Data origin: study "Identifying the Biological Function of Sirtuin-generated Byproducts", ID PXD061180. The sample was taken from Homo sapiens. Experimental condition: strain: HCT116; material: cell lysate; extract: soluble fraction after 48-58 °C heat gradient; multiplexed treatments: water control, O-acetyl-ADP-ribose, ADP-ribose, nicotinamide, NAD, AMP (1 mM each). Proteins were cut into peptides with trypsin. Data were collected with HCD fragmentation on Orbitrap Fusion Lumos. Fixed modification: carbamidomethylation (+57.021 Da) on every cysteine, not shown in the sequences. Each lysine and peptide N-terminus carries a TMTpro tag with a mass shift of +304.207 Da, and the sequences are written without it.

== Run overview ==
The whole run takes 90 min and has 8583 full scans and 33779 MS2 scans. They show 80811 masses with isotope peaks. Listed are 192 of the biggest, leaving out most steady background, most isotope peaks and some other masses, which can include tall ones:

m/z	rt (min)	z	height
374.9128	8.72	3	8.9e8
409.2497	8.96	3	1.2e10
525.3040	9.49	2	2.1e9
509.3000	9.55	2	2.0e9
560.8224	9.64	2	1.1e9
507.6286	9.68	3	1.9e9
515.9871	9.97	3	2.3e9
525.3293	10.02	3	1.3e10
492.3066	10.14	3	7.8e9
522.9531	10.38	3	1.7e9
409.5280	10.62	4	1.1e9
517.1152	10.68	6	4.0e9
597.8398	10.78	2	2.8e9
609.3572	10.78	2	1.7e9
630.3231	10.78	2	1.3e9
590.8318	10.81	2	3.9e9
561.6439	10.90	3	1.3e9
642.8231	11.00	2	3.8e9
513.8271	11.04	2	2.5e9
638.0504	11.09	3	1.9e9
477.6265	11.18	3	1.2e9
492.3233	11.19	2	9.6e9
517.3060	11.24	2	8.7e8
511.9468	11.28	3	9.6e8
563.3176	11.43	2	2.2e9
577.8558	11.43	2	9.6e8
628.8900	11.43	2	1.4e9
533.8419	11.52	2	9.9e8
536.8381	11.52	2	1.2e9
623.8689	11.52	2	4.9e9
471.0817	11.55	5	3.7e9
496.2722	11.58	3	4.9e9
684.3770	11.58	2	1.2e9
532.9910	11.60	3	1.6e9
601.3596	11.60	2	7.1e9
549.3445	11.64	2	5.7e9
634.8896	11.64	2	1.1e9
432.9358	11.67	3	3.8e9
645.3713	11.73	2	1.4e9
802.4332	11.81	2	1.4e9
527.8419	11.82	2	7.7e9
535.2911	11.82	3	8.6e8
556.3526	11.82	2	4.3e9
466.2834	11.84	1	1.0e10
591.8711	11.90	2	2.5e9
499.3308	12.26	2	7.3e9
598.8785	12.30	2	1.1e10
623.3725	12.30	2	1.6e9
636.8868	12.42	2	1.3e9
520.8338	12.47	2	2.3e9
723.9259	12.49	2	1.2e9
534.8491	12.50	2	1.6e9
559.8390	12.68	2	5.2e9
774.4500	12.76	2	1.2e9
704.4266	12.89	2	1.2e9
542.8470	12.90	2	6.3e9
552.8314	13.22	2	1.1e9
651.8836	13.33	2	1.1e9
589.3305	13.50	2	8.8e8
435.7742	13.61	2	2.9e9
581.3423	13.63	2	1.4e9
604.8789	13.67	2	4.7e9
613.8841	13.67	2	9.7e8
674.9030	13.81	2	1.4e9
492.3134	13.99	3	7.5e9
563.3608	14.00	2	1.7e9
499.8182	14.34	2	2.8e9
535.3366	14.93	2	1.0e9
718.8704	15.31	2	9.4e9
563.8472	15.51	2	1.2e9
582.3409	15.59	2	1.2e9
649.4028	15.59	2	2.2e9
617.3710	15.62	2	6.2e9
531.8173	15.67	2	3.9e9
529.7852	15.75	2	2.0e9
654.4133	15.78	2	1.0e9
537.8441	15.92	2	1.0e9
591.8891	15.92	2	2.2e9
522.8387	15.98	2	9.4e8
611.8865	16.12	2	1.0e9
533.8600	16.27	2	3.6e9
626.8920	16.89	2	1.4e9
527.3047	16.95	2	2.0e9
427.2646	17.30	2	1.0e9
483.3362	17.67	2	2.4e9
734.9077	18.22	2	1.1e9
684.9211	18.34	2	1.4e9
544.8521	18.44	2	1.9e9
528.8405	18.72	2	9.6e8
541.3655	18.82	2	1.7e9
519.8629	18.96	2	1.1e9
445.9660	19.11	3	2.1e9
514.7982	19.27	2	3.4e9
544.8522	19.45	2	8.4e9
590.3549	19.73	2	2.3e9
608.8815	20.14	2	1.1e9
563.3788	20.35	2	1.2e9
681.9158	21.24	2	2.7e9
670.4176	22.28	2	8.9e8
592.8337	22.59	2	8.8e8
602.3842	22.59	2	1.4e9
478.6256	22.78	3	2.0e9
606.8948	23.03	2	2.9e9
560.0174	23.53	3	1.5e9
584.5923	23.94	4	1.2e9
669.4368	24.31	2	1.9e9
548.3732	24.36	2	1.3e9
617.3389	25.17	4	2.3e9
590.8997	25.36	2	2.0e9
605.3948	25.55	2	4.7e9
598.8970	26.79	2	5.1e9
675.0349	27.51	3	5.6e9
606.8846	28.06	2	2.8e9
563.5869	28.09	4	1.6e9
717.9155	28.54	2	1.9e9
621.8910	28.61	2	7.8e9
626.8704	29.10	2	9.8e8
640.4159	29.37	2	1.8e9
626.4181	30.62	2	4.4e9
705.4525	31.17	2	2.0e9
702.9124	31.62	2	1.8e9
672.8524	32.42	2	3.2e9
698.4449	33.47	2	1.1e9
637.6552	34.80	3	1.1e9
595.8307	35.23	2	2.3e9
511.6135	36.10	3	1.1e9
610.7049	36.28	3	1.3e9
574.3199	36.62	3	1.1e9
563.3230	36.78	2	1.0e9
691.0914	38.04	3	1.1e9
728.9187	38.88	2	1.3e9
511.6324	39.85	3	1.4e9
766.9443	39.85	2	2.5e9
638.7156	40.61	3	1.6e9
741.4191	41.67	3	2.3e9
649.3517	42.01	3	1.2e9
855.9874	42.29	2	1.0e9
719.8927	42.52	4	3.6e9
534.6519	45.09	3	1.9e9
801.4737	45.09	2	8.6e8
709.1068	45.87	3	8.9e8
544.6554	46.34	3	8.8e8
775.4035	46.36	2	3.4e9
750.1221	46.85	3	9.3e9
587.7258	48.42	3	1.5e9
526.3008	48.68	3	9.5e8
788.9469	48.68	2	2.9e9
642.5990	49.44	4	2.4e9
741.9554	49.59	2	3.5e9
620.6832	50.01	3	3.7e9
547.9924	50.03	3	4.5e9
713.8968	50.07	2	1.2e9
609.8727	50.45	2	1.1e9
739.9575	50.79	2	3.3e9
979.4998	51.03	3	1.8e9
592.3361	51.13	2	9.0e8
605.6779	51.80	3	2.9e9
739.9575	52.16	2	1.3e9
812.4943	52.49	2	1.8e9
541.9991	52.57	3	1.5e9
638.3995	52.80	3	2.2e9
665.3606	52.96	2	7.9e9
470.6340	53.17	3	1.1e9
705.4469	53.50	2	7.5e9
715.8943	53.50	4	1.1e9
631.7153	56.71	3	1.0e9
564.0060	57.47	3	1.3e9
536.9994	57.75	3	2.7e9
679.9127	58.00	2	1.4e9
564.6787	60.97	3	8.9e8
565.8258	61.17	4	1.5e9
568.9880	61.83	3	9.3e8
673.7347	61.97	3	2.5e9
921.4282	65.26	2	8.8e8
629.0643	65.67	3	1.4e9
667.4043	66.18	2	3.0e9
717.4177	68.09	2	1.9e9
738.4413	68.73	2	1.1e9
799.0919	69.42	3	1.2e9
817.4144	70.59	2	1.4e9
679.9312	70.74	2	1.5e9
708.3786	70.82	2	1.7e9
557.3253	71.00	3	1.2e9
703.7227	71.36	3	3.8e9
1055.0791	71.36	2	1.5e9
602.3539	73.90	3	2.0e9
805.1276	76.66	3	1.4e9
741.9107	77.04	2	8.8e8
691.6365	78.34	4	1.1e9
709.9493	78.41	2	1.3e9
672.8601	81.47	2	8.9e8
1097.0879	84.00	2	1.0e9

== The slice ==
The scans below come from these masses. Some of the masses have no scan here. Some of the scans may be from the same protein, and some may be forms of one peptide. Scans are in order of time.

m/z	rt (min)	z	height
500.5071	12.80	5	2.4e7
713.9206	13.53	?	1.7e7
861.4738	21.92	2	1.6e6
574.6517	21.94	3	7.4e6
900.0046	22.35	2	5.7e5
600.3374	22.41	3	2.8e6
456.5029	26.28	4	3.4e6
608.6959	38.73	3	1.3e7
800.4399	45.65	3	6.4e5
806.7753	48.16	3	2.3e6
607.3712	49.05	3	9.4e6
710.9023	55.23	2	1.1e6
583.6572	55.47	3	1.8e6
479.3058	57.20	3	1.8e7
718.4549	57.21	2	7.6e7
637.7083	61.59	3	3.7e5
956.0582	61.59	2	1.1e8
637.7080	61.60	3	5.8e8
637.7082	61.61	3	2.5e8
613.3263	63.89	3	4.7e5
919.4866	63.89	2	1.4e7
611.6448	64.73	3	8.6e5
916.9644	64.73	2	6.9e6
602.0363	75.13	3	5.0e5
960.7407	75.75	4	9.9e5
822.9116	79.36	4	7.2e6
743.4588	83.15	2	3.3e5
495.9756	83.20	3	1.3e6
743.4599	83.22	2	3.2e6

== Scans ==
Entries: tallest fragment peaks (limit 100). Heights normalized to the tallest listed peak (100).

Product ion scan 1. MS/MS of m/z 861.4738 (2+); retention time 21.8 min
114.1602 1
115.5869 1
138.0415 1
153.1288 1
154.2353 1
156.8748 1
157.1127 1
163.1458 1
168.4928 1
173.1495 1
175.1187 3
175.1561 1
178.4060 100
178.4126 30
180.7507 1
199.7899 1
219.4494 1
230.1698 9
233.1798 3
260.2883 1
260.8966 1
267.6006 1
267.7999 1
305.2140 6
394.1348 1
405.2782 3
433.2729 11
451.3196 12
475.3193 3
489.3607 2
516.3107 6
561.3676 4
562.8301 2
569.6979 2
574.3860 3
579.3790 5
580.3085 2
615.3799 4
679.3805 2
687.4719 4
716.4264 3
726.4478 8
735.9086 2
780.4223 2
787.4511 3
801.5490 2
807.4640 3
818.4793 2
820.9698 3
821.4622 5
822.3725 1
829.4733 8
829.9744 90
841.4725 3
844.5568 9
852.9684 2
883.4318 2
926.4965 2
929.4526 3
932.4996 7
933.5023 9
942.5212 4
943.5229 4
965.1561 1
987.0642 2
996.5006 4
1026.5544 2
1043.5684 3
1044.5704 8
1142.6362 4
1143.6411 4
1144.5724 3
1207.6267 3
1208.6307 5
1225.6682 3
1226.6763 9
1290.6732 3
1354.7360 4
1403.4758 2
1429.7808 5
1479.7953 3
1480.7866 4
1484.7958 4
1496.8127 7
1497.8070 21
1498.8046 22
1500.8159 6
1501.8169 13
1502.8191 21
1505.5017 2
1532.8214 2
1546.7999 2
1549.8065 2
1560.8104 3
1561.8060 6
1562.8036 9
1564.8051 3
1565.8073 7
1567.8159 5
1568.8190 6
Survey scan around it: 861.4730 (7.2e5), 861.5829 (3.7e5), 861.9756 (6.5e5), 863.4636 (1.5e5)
Match: QM(+15.99)VTTDFQK
How sure: fairly high
Source protein: Proteasome subunit beta type-3 (PSMB3, P49720)
Peak assignments: 451.3196 y1, 433.2729 b1, 829.4733 precursor-CH4SO^2, 726.4478 y3, 932.4996 b6-CH4SO, 305.2140 intact tag, 516.3107 b2-CH4SO, 579.3790 y2, 943.5229 y5+i, 996.5006 b6, 561.3676 y2-H2O, 1143.6411 y7+i, 615.3799 b3-CH4SO, 1142.6362 y7, 942.5212 y5, 1225.6682 y8-CH4SO, 841.4725 y4, 1043.5684 y6, 1207.6267 b8-CH4SO, 405.2782 a1, 716.4264 b4-CH4SO, 679.3805 b3, 580.3085 b2, 780.4223 b4

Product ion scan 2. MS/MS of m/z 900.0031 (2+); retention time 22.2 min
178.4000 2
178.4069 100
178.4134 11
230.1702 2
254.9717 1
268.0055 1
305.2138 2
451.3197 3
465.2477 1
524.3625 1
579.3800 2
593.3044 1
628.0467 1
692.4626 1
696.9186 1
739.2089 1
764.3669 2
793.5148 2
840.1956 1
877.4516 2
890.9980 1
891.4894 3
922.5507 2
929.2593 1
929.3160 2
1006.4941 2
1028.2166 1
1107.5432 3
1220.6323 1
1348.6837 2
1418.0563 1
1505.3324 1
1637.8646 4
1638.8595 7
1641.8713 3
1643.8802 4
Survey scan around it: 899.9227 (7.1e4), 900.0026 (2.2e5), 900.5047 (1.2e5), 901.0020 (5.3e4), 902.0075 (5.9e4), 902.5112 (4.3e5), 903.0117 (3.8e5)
Match: CQGNLETLQK
How sure: high
Source protein: General transcription and DNA repair factor IIH helicase subunit XPD (ERCC2, P18074)
Peak assignments: 891.4894 precursor-NH3^2, 1107.5432 b7, 451.3197 y1, 1348.6837 b9, 1006.4941 b6, 877.4516 b5, 579.3800 y2, 793.5148 y4, 764.3669 b4, 922.5507 y5, 305.2138 intact tag, 1220.6323 b8, 593.3044 b2, 890.9980 precursor-H2O^2, 465.2477 b1, 692.4626 y3

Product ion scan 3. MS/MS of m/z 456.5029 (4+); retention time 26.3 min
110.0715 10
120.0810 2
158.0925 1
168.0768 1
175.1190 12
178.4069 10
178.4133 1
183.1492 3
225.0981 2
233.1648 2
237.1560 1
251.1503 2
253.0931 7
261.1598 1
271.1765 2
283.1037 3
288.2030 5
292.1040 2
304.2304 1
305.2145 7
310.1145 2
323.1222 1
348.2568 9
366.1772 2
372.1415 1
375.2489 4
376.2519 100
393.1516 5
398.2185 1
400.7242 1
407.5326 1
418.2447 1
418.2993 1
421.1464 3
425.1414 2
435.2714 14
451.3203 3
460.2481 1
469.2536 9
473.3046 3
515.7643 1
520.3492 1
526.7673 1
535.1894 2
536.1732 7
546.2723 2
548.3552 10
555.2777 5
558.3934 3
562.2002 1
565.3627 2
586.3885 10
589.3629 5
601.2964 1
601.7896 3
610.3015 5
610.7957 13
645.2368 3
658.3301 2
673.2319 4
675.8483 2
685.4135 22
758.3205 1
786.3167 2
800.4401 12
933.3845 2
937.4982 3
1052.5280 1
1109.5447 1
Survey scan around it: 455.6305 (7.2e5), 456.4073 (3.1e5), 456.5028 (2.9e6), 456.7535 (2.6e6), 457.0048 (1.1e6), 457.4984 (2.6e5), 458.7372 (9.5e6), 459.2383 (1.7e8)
Match: APLQGDHN(+0.98)HLFIR
How sure: high
Source protein: RNA polymerase-associated protein LEO1 (LEO1, Q8WVC0)
Peak assignments: 376.2519 b1, 685.4135 y5, 435.2714 y3, 610.7957 y10-NH3^2, 175.1190 y1, 800.4401 y6, 548.3552 y4, 110.0715 imm H, 586.3885 b3, 348.2568 a1, 469.2536 y7^2, 305.2145 intact tag, 253.0931 DH internal, 610.3015 y10-H2O^2, 555.2777 y9^2, 288.2030 y2, 558.3934 a3, 937.4982 y7, 473.3046 b2, 425.1414 GDHN(+0.98) internal, 546.2723 y9-H2O^2, 233.1648 LF-CO internal, 120.0810 imm F, 271.1765 y2-NH3, 251.1503 HL internal, 310.1145 GDH internal, 225.0981 DH-CO internal, 675.8483 y11^2, 366.1772 N(+0.98)HL internal, 526.7673 y8^2, 1109.5447 y9, 158.0925 y1-NH3, 400.7242 y6^2, 418.2447 y3-NH3, 261.1598 LF internal, 398.2185 HLF internal, 1052.5280 y8

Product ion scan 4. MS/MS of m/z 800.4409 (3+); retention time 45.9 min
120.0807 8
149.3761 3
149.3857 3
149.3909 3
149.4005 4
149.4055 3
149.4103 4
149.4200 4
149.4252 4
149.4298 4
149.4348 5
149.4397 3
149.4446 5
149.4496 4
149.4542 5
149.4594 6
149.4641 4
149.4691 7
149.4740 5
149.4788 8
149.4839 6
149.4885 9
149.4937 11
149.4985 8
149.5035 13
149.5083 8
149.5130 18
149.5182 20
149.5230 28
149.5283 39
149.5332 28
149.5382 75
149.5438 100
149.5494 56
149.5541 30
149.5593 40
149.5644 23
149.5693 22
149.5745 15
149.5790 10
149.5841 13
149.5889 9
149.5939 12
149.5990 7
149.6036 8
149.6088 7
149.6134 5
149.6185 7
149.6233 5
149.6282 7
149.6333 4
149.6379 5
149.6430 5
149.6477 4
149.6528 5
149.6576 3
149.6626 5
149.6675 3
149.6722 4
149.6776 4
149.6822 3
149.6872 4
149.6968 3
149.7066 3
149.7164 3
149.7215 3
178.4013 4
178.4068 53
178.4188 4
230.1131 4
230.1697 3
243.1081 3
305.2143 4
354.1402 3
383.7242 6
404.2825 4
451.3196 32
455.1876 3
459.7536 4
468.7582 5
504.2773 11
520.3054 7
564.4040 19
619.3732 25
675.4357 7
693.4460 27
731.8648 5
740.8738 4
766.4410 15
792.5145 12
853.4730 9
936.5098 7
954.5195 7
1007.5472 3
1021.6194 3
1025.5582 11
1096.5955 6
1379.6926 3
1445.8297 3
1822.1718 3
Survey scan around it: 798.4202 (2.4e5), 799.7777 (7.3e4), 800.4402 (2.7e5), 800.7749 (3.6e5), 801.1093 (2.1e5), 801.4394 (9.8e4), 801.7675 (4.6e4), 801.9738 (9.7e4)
Match: unassigned

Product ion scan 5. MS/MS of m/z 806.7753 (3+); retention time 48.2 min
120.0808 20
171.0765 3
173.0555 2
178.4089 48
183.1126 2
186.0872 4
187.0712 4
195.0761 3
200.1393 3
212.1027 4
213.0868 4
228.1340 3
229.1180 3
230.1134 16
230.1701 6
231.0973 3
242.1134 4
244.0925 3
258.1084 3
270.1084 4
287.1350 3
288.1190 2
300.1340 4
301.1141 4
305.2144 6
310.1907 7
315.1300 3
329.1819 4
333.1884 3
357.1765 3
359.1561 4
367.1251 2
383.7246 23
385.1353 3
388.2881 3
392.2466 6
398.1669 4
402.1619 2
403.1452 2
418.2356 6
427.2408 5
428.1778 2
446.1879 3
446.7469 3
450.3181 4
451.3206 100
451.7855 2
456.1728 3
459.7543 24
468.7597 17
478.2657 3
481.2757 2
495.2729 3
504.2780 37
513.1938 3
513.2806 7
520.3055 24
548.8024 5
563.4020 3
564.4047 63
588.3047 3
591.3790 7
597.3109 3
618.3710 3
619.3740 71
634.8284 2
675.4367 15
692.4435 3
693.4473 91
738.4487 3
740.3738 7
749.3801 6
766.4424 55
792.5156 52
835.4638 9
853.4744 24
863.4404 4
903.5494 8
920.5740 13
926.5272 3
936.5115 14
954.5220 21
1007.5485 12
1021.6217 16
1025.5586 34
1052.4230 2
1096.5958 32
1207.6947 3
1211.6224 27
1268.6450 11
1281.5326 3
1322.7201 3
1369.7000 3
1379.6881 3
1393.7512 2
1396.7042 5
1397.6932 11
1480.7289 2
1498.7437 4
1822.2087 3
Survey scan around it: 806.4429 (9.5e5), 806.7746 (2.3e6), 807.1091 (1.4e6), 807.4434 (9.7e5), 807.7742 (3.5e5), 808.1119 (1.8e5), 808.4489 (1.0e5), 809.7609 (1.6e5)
Match: SQVFSTAADGQ(+0.98)TQVEIK
How sure: fairly high
Other candidates: SQVFSTAADGQTQVEIK isolated at M+1 [very low]
Source protein: Stress-70 protein, mitochondrial (HSPA9, P38646)
Peak assignments for the first candidate: 451.3206 y1, 693.4473 y3, 619.3740 b3, 564.4047 y2, 766.4424 b4, 792.5156 y4, 1025.5586 b7, 1096.5958 b8, 1211.6224 b9, 520.3055 b2, 853.4744 b5, 954.5220 b6, 120.0808 imm F, 1021.6217 y6, 230.1134 TQ internal, 675.4367 y3-H2O, 936.5115 b6-H2O, 920.5740 y5, 1007.5485 b7-H2O, 1397.6932 b11, 1268.6450 b10, 835.4638 b5-H2O, 903.5494 y5-NH3, 591.3790 a3, 305.2144 intact tag, 392.2466 b1, 329.1819 TQV internal, 212.1027 TQ-H2O internal, 1498.7437 b12, 270.1084 GQ(+0.98)T-H2O internal, 213.0868 Q(+0.98)T-H2O internal, 187.0712 AD internal, 359.1561 Q(+0.98)TQ internal, 258.1084 AAD internal, 1322.7201 y9, 738.4487 a4, 357.1765 QVE internal, 200.1393 QV-CO internal, 1207.6947 y8, 315.1300 AADG internal, 229.1180 VE internal, 926.5272 a6, 228.1340 QV internal, 1369.7000 a11, 244.0925 ADG internal, 1379.6881 b11-H2O, 231.0973 Q(+0.98)T internal, 288.1190 GQ(+0.98)T internal, 173.0555 DG internal, 451.7855 y5-H2O^2, 1480.7289 b12-H2O, 1393.7512 y10, 403.1452 DGQ(+0.98)T internal

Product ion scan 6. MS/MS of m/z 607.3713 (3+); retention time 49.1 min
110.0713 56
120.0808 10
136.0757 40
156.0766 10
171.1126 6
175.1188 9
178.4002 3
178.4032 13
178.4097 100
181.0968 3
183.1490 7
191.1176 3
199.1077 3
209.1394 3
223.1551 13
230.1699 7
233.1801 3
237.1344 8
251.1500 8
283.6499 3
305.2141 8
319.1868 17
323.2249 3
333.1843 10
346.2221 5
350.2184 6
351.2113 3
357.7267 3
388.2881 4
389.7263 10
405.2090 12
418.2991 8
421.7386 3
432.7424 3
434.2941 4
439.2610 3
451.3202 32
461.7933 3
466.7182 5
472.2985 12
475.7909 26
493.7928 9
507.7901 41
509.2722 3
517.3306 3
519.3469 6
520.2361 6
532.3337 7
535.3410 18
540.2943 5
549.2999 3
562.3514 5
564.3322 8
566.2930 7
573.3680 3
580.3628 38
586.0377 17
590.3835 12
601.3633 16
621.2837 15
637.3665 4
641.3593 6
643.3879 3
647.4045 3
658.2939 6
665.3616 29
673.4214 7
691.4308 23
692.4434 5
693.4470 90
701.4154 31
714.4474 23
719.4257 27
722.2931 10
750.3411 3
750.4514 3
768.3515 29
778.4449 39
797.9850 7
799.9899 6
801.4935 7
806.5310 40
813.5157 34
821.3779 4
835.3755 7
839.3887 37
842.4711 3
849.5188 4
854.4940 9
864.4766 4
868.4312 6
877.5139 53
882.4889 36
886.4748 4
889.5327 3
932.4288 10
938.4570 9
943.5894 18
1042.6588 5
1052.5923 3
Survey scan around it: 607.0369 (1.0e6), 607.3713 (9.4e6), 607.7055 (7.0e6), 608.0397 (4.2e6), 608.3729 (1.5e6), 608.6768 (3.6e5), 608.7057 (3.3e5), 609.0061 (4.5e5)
Match: GM(+15.99)GVIVHIIEK
How sure: high
Source protein: Proteasome subunit beta type-3 (PSMB3, P49720)
Peak assignments: 693.4470 y3, 110.0713 imm H, 877.5139 b6, 507.7901 b7^2, 806.5310 y4, 778.4449 b5, 580.3628 y2, 813.5157 b6-CH4SO, 451.3202 y1, 665.3616 b4, 714.4474 b5-CH4SO, 943.5894 y5, 586.0377 precursor-CH4SO^3, 601.3633 precursor-H2O^3, 472.2985 y5^2, 564.3322 b8^2, 305.2141 intact tag, 566.2930 b3, 350.2184 IVH internal, 562.3514 y2-H2O, 1042.6588 y6, 434.2941 y1-NH3, 637.3665 a4, 849.5188 a6, 509.2722 b2, 750.4514 a5

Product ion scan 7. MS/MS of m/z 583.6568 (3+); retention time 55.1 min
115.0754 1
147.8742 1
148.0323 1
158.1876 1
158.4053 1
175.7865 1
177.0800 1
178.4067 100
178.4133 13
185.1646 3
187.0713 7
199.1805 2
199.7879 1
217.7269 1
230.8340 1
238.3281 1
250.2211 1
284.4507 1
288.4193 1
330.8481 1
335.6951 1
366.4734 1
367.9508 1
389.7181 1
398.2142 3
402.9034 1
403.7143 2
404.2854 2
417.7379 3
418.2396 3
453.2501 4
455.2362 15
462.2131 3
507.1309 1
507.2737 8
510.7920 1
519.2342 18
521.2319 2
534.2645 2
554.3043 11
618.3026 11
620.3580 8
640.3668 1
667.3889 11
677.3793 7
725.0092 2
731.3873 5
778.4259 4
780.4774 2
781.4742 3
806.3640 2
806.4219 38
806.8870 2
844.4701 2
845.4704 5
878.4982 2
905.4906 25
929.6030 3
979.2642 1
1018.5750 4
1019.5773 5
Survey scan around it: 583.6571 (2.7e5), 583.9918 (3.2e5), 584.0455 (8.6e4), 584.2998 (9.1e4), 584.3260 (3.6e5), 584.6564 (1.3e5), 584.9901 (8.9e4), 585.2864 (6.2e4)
Match: SDIGEVILVGGM(+15.99)T(-18.01)R
How sure: fairly high
Source protein: Stress-70 protein, mitochondrial (HSPA9, P38646)
Peak assignments: 806.4219 b5, 905.4906 b6, 519.2342 y5, 455.2362 y5-CH4SO, 618.3026 y6, 554.3043 y6-CH4SO, 667.3889 y7-CH4SO, 620.3580 b3, 507.2737 b2, 677.3793 b4, 731.3873 y7, 1018.5750 b7, 778.4259 a5, 462.2131 y4, 398.2142 y4-CH4SO, 844.4701 y8, 780.4774 y8-CH4SO

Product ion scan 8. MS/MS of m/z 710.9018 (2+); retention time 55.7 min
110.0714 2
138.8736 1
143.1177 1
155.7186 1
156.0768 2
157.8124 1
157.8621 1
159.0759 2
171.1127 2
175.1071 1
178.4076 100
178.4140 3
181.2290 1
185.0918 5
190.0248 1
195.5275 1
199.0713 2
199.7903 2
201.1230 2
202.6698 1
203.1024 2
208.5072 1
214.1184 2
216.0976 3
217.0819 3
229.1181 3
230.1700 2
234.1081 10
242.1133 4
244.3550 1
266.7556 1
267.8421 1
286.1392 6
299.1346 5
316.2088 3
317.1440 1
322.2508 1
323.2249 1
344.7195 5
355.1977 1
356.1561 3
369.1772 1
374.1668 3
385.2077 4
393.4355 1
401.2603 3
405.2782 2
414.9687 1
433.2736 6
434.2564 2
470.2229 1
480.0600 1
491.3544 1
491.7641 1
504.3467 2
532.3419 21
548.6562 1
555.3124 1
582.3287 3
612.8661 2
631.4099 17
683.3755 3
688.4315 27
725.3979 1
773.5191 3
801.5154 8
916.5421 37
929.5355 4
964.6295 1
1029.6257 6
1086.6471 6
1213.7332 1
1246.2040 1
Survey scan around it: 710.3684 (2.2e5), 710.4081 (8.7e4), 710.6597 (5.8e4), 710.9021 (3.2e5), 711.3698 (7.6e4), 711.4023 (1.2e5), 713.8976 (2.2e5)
Match: GAVVGIDLGTTN
How sure: high
Source protein: Stress-70 protein, mitochondrial (HSPA9, P38646)
Peak assignments: 916.5421 b7, 688.4315 b5, 532.3419 b3, 631.4099 b4, 234.1081 y2, 801.5154 b6, 433.2736 b2, 1086.6471 b9, 286.1392 GID internal, 1029.6257 b8, 185.0918 TT-H2O internal, 385.2077 VGID internal, 229.1181 ID internal, 216.0976 y2-H2O, 217.0819 y2-NH3, 773.5191 a6, 374.1668 y4-H2O, 504.3467 a3, 203.1024 TT internal, 201.1230 ID-CO internal, 159.0759 GT internal, 405.2782 a2, 171.1127 AV internal, 143.1177 AV-CO internal, 317.1440 y3-H2O, 175.1071 TT-CO internal

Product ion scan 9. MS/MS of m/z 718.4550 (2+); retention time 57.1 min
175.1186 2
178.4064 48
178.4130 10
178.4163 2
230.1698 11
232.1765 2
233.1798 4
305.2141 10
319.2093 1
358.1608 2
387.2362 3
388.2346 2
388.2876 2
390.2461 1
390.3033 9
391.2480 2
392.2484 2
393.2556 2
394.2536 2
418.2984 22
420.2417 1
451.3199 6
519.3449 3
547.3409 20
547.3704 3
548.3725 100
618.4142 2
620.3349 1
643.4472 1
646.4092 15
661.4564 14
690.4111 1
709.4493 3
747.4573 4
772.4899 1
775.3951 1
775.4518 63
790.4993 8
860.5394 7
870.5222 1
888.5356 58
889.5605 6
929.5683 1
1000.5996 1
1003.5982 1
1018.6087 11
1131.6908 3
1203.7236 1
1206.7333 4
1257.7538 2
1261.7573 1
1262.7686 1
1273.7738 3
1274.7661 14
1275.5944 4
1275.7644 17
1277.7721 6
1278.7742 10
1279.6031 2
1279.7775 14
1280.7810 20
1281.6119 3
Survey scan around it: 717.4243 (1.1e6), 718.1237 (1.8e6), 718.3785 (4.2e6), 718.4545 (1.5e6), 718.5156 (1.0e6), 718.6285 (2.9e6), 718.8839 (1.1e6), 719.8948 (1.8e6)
Match: IEVEIPK
How sure: high
Source protein: RNA polymerase-associated protein LEO1 (LEO1, Q8WVC0)
Peak assignments: 548.3725 y2, 775.4518 b4, 888.5356 b5, 418.2984 b1, 547.3409 b2, 646.4092 b3, 661.4564 y3, 1018.6087 y6, 305.2141 intact tag, 390.3033 a1, 790.4993 y4, 860.5394 a5, 889.5605 y5, 451.3199 y1, 747.4573 a4, 709.4493 precursor-H2O^2, 519.3449 a2, 387.2362 y4-NH3^2, 618.4142 a3, 358.1608 EVE internal, 772.4899 y4-H2O, 870.5222 b5-H2O, 1000.5996 y6-H2O, 643.4472 y3-H2O

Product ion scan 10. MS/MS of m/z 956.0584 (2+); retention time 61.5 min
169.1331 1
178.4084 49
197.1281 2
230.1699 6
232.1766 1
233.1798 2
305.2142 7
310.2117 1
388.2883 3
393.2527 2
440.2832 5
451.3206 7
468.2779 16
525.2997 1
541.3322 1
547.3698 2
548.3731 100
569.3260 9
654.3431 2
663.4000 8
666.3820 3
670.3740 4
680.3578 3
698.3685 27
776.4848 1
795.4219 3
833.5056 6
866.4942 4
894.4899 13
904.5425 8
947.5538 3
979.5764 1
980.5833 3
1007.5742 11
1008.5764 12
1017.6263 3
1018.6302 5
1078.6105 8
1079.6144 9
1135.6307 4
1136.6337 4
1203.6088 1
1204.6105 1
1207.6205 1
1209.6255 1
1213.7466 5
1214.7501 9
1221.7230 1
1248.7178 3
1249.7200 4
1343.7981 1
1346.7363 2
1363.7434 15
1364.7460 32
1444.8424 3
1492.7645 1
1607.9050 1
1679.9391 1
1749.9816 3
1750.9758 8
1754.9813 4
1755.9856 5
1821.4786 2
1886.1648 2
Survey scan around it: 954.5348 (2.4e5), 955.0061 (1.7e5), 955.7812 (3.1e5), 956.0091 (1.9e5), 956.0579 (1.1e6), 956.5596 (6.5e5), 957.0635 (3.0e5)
Match: YTEPVIAGLDPK
How sure: high
Source protein: Proteasome subunit beta type-3 (PSMB3, P49720)
Peak assignments: 548.3731 y2, 698.3685 b3, 468.2779 b1, 1363.7434 b10, 894.4899 b5, 1008.5764 b6+i, 1007.5742 b6, 1079.6144 b7+i, 569.3260 b2, 663.4000 y3, 1078.6105 b7, 904.5425 y6, 451.3206 y1, 305.2142 intact tag, 833.5056 y5, 440.2832 a1, 1213.7466 y9, 670.3740 a3, 1136.6337 b8+i, 1249.7200 b9+i, 866.4942 a5, 1135.6307 b8, 795.4219 b4, 680.3578 b3-H2O, 1248.7178 b9, 1017.6263 y7, 947.5538 precursor-NH3^2, 197.1281 PV internal, 541.3322 a2, 776.4848 y4, 979.5764 a6, 310.2117 PVI internal, 169.1331 PV-CO internal

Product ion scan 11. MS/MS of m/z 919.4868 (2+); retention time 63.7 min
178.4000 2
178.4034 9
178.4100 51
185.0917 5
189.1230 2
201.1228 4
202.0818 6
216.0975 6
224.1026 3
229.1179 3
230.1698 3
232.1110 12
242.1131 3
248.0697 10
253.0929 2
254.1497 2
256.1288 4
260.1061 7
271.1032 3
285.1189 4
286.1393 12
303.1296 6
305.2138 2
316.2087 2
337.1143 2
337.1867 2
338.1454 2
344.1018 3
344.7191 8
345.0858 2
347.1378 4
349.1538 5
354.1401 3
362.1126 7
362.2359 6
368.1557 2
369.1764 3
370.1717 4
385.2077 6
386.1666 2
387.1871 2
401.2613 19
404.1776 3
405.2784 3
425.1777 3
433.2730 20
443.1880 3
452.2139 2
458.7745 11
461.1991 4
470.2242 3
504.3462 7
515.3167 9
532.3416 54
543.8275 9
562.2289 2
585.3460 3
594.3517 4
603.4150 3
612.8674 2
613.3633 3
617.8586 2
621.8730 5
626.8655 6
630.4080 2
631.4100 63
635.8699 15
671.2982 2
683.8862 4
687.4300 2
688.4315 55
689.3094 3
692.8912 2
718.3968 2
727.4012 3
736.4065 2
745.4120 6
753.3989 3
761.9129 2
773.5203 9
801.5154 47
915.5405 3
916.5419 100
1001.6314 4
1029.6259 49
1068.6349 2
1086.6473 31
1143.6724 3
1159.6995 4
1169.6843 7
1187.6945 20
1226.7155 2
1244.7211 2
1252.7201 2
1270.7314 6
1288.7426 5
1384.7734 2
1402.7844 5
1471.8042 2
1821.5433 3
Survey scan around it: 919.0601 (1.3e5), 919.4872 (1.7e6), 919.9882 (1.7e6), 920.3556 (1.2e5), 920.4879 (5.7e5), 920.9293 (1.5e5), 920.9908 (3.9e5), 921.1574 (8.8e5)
Relative to scan 8, the neutral mass is about 417.17 Da heavier. Recurring here: that scan's b2, b3, b4, b5, b6, b7, b8 and b9.
Match: GAVVGIDLGTTNSCVA
How sure: high
Source protein: Stress-70 protein, mitochondrial (HSPA9, P38646)
Peak assignments: 916.5419 b7, 631.4100 b4, 688.4315 b5, 532.3416 b3, 1029.6259 b8, 801.5154 b6, 1086.6473 b9, 433.2730 b2, 1187.6945 b10, 232.1110 CV-CO internal, 286.1393 GID internal, 248.0697 SC internal, 773.5203 a6, 260.1061 CV internal, 1169.6843 b10-H2O, 362.1126 NSC internal, 504.3462 a3, 385.2077 VGID internal, 216.0975 TN internal, 362.2359 b1, 1270.7314 b11-H2O, 303.1296 TNS internal, 202.0818 NS internal, 1402.7844 b12, 349.1538 y3, 1288.7426 b11, 1001.6314 a8, 1159.6995 a10, 347.1378 SCV internal, 201.1228 ID-CO internal, 285.1189 TNS-H2O internal, 229.1179 ID internal, 603.4150 a4, 405.2784 a2, 344.1018 NSC-H2O internal, 404.1776 TTNS internal, 387.1871 DLGT internal, 305.2138 intact tag, 1471.8042 b13-H2O, 189.1230 y2, 1068.6349 b9-H2O, 1384.7734 b12-H2O

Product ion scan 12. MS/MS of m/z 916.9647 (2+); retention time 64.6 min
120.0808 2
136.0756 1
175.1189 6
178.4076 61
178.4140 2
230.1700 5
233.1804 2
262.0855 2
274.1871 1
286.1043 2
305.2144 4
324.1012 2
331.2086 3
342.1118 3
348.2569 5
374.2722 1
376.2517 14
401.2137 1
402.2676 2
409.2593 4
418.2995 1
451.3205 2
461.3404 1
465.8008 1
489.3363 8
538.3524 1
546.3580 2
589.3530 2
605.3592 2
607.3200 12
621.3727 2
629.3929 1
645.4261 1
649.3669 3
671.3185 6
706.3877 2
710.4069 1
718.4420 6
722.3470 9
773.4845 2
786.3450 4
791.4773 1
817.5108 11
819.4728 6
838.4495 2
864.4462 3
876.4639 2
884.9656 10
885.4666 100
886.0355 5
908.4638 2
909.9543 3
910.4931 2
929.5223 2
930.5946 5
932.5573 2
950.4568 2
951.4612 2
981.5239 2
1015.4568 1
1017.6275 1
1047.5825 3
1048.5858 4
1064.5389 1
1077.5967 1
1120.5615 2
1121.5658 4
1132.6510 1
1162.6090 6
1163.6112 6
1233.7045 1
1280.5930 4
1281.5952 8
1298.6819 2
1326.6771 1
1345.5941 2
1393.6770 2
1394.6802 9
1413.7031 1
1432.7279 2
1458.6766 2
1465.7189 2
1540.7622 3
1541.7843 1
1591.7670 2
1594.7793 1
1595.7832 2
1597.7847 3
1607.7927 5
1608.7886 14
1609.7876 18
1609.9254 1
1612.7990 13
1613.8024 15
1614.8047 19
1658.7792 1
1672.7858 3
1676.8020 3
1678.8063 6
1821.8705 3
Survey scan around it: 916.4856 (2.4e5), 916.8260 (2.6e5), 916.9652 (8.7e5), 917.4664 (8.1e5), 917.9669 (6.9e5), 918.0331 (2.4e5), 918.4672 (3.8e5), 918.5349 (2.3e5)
Match: AICGLIDDYSM(+15.99)VR
How sure: high
Source protein: GPN-loop GTPase 3 (GPN3, Q9UHW5)
Peak assignments: 376.2517 b1, 607.3200 y5-CH4SO, 884.9656 precursor-CH4SO^2, 722.3470 y6-CH4SO, 489.3363 b2, 1163.6112 b8+i, 671.3185 y5, 819.4728 b5, 1162.6090 b8, 175.1189 y1, 348.2569 a1, 786.3450 y6, 305.2144 intact tag, 1280.5930 y11-CH4SO, 1048.5858 b7+i, 1047.5825 b7, 649.3669 b3, 932.5573 b6, 1393.6770 y12-CH4SO, 1120.5615 y10-CH4SO, 706.3877 b4, 951.4612 y8-CH4SO+i, 950.4568 y8-CH4SO, 621.3727 a3, 791.4773 a5, 461.3404 a2, 136.0756 imm Y, 274.1871 y2

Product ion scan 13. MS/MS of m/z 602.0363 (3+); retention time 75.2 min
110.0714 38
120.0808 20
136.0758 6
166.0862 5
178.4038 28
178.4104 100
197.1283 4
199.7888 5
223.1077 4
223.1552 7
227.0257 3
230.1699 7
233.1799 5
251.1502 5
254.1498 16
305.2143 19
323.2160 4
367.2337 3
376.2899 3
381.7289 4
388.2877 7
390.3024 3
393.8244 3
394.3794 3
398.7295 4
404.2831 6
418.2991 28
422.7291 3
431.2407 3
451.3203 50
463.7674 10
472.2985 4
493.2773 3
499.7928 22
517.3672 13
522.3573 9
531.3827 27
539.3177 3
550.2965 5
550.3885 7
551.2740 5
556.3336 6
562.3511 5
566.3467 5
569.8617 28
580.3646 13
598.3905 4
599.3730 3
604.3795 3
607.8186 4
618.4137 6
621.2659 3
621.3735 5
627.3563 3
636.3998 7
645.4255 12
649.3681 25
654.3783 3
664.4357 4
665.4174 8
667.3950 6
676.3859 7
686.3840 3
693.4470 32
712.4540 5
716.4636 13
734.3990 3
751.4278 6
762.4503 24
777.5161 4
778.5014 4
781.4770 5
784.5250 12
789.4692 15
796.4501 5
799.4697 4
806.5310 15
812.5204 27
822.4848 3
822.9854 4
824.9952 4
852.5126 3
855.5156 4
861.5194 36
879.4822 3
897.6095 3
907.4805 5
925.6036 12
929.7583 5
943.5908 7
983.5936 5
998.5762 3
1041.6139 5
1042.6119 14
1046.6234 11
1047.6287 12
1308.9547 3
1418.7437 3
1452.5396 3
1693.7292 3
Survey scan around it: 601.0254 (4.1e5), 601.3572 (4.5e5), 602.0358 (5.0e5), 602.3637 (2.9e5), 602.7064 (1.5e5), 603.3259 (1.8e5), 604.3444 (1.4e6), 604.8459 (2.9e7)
Relative to scan 6, this peptide measures about 16.01 Da lighter. Shared peaks include scan 6's y1, y2, y3, y4, y5 and y5^2. Shifted by that mass: that scan's b2 to 493.2773, b3 to 550.2965, b4 to 649.3681, b5 to 762.4503, b6 to 861.5194.
Match: GMGVIVHIIEK
How sure: high
Source protein: Proteasome subunit beta type-3 (PSMB3, P49720)
Peak assignments: 451.3203 y1, 110.0714 imm H, 861.5194 b6, 693.4470 y3, 569.8617 y7-NH3^2, 649.3681 b4, 762.4503 b5, 499.7928 b7^2, 305.2143 intact tag, 806.5310 y4, 580.3646 y2, 943.5908 y5, 556.3336 b8^2, 621.3735 a4, 562.3511 y2-H2O, 550.2965 b3, 472.2985 y5^2, 998.5762 b7, 493.2773 b2

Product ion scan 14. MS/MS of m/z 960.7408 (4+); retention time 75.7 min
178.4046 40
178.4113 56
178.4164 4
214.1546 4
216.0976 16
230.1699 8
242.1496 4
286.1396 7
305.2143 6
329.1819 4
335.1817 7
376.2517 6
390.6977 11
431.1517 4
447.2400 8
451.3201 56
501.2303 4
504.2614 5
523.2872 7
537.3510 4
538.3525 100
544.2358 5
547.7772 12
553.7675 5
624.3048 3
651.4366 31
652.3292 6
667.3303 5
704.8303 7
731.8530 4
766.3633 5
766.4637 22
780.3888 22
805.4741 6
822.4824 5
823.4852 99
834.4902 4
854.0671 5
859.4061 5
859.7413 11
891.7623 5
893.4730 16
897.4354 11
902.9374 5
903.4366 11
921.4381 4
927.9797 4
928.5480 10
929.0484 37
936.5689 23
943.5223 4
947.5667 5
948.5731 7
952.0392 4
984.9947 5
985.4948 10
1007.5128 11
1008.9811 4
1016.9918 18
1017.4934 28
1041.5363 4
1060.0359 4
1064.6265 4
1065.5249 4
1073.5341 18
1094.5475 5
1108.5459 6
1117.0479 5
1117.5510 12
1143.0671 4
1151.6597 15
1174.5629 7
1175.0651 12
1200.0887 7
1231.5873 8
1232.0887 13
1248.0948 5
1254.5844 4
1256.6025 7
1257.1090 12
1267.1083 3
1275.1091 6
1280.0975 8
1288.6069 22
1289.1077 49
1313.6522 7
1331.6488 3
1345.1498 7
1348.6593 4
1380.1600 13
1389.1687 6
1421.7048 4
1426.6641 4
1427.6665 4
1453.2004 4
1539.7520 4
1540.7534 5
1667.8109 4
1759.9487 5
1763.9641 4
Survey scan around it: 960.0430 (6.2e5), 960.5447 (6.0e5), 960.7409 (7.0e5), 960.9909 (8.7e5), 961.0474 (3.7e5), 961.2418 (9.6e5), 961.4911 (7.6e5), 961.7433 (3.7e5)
Match: AM(+15.99)EQINSCTALQHLDLSDNNISQIGDLSK
How sure: high
Source protein: Centrosomal protein of 97 kDa (CEP97, Q8IW35)
Peak assignments: 538.3525 y2, 823.4852 y5, 451.3201 y1, 1289.1077 b20^2+i, 651.4366 y3, 1017.4934 b15^2+i, 936.5689 y6, 1288.6069 b20^2, 780.3888 b4, 766.4637 y4, 1016.9918 b15^2, 1073.5341 b16^2, 893.4730 b5, 216.0976 SQ internal, 1151.6597 y8, 1232.0887 b19^2+i, 1380.1600 b22-NH3^2, 1117.5510 b17^2+i, 1175.0651 b18^2+i, 903.4366 b13^2+i, 1007.5128 b6, 1280.0975 b20-NH3^2, 1231.5873 b19^2, 523.2872 b2, 1345.1498 b21^2, 286.1396 IGD internal, 1174.5629 b18^2, 1108.5459 b17-NH3^2, 652.3292 b3, 376.2517 b1, 305.2143 intact tag, 805.4741 y5-H2O, 902.9374 b13^2, 1094.5475 b7, 1540.7534 b11+i, 1117.0479 b17^2, 1667.8109 b12, 242.1496 QI internal, 1427.6665 b10+i, 214.1546 QI-CO internal, 1426.6641 b10, 329.1819 ISQ internal, 1539.7520 b11, 943.5223 b6-CH4SO, 1064.6265 y7, 1254.5844 b8, 431.1517 SDNN internal

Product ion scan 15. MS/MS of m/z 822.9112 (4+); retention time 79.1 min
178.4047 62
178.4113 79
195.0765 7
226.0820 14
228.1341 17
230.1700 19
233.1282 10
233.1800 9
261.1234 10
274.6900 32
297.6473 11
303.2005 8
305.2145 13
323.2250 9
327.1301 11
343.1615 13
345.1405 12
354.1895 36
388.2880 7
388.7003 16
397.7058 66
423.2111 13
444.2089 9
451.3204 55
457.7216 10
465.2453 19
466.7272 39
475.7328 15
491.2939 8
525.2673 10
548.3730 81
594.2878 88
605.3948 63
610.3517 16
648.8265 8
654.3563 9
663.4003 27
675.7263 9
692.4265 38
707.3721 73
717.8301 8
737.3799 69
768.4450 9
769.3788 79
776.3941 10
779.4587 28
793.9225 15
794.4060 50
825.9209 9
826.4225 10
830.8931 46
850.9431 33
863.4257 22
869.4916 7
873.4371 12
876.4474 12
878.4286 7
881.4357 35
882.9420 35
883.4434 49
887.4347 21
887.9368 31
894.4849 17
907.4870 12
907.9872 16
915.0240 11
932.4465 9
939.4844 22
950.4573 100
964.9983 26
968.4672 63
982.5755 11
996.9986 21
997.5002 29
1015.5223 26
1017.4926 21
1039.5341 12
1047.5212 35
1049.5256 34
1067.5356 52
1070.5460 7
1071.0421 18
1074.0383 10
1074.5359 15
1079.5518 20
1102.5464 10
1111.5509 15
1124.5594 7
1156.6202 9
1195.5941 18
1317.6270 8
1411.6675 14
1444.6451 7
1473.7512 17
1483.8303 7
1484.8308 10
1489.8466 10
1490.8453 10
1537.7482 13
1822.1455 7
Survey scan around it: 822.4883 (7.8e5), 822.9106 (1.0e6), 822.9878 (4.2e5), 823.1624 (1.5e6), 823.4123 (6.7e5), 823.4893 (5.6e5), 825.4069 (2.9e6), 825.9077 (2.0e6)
Match: CELSSSVQTDINLPYLTM(+15.99)DSSGPK and a sodium ion in place of a proton (+21.982 Da), position not fixed by the fragments
How sure: medium
Other candidates: CELSSSVQTDINLP(+15.99)YLTMDSSGPK and a sodium ion in place of a proton (+21.982 Da), position not fixed by the fragments [very low]
Source protein: Stress-70 protein, mitochondrial (HSPA9, P38646)
Peak assignments for the first candidate: 950.4573 b6-H2O, 594.2878 b2, 548.3730 y2, 769.3788 y11^2, 707.3721 b3, 737.3799 y11-CH4SO^2, 968.4672 b6, 605.3948 y3, 451.3204 y1, 1067.5356 b7, 794.4060 b4, 883.4434 y13^2+i, 692.4265 y4, 882.9420 y13^2, 881.4357 b5, 1047.5212 y16^2, 1049.5256 b7-H2O, 850.9431 y13-CH4SO^2, 274.6900 y2^2, 997.5002 y15^2+i, 779.4587 y5, 1015.5223 y16-CH4SO^2, 964.9983 y15-CH4SO^2, 863.4257 b5-H2O, 939.4844 y14^2, 996.9986 y15^2, 1079.5518 y17-CH4SO^2, 465.2453 b1, 1195.5941 b8, 228.1341 VQ internal, 1473.7512 y11-CH4SO, 907.9872 y14-CH4SO^2+i, 793.9225 y12-CH4SO^2, 1111.5509 y17^2, 1411.6675 b10, 305.2145 intact tag, 1537.7482 y11, 343.1615 DIN internal, 907.4870 y14-CH4SO^2, 345.1405 QTD internal, 327.1301 QTD-H2O internal, 826.4225 y12^2+i, 233.1282 PY-CO internal, 1102.5464 y17-H2O^2, 261.1234 PY internal, 776.3941 b4-H2O, 444.2089 VQTD internal, 825.9209 y12^2, 303.2005 y3^2

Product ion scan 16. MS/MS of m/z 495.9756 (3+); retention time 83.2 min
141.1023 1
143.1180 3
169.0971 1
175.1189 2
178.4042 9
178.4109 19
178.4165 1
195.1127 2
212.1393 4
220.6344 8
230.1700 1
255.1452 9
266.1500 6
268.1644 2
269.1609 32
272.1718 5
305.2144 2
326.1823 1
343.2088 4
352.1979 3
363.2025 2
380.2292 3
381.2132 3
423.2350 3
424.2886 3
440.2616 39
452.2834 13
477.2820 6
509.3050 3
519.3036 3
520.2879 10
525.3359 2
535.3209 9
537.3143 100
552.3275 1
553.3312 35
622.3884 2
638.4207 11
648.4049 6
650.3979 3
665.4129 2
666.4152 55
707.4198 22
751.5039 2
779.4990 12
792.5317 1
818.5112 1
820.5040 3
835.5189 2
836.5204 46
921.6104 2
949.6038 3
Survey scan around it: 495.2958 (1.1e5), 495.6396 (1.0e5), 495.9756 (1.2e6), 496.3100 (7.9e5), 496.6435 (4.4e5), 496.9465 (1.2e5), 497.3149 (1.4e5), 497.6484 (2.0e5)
Match: FTLIGIPPAPR
How sure: high
Source protein: Stress-70 protein, mitochondrial (HSPA9, P38646)
Peak assignments: 537.3143 y5, 666.4152 b3, 836.5204 b5, 440.2616 y4, 553.3312 b2, 269.1609 y5^2, 707.4198 y7, 452.2834 b1, 779.4990 b4, 638.4207 a3, 520.2879 y5-NH3, 255.1452 y2-NH3, 535.3209 b2-H2O, 220.6344 y4^2, 648.4049 b3-H2O, 266.1500 PPA internal, 272.1718 y2, 343.2088 y3, 820.5040 y8, 424.2886 a1, 650.3979 y6, 509.3050 y10-NH3^2, 423.2350 y4-NH3, 949.6038 b6, 751.5039 a4, 305.2144 intact tag, 175.1189 y1, 921.6104 a6, 525.3359 a2, 268.1644 GIP internal, 195.1127 PP internal, 363.2025 PPAP internal, 169.0971 PA internal, 326.1823 y3-NH3, 818.5112 b5-H2O, 141.1023 PA-CO internal

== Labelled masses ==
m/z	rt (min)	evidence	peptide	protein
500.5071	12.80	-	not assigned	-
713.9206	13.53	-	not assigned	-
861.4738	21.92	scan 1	QM(+15.99)VTTDFQK	PSMB3
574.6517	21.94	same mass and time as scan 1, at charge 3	QM(+15.99)VTTDFQK	PSMB3
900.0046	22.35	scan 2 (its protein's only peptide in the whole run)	CQGNLETLQK	ERCC2 (rests on one peptide)
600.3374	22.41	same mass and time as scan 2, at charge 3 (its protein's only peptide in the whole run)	CQGNLETLQK	ERCC2 (rests on one peptide)
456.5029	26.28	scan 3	APLQGDHN(+0.98)HLFIR	LEO1
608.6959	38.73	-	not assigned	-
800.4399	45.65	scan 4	not assigned	-
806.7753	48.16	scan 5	SQVFSTAADGQ(+0.98)TQVEIK	HSPA9
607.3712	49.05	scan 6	GM(+15.99)GVIVHIIEK	PSMB3
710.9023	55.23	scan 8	GAVVGIDLGTTN	HSPA9
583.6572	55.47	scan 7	SDIGEVILVGGM(+15.99)T(-18.01)R	HSPA9
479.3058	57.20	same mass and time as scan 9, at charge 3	IEVEIPK	LEO1
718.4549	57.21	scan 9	IEVEIPK	LEO1
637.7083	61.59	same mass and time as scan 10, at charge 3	YTEPVIAGLDPK	PSMB3
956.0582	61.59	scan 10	YTEPVIAGLDPK	PSMB3
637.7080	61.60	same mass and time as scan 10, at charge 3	YTEPVIAGLDPK	PSMB3
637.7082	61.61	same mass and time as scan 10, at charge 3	YTEPVIAGLDPK	PSMB3
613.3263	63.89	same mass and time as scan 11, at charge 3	GAVVGIDLGTTNSCVA	HSPA9
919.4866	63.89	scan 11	GAVVGIDLGTTNSCVA	HSPA9
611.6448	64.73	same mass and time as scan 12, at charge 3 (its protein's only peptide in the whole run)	AICGLIDDYSM(+15.99)VR	GPN3 (rests on one peptide)
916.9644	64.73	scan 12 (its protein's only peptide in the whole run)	AICGLIDDYSM(+15.99)VR	GPN3 (rests on one peptide)
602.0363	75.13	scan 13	GMGVIVHIIEK	PSMB3
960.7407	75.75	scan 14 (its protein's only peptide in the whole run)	AM(+15.99)EQINSCTALQHLDLSDNNISQIGDLSK	CEP97 (rests on one peptide)
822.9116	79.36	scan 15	CELSSSVQTDINLPYLTM(+15.99)DSSGPK + a sodium ion in place of a proton (+21.982 Da) (site open) (site uncertain)	HSPA9
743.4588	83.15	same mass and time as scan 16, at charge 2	FTLIGIPPAPR	HSPA9
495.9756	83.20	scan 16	FTLIGIPPAPR	HSPA9
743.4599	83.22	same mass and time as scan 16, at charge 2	FTLIGIPPAPR	HSPA9

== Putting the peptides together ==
- Scans 1, 6, 10 and 13: 3 peptides of Proteasome subunit beta type-3 (PSMB3, P49720). These scans cover residues 33-41, 104-115 and 182-192 of its 205 residues.
- Scans 3 and 9: 2 peptides of RNA polymerase-associated protein LEO1 (LEO1, Q8WVC0). These scans cover residues 358-364 and 462-474 of its 666 residues.
- Scans 5, 7, 8, 11, 15 and 16: 6 peptides of Stress-70 protein, mitochondrial (HSPA9, P38646). These scans cover residues 53-68, 317-340, 378-391, 469-485 and 503-513 of its 679 residues.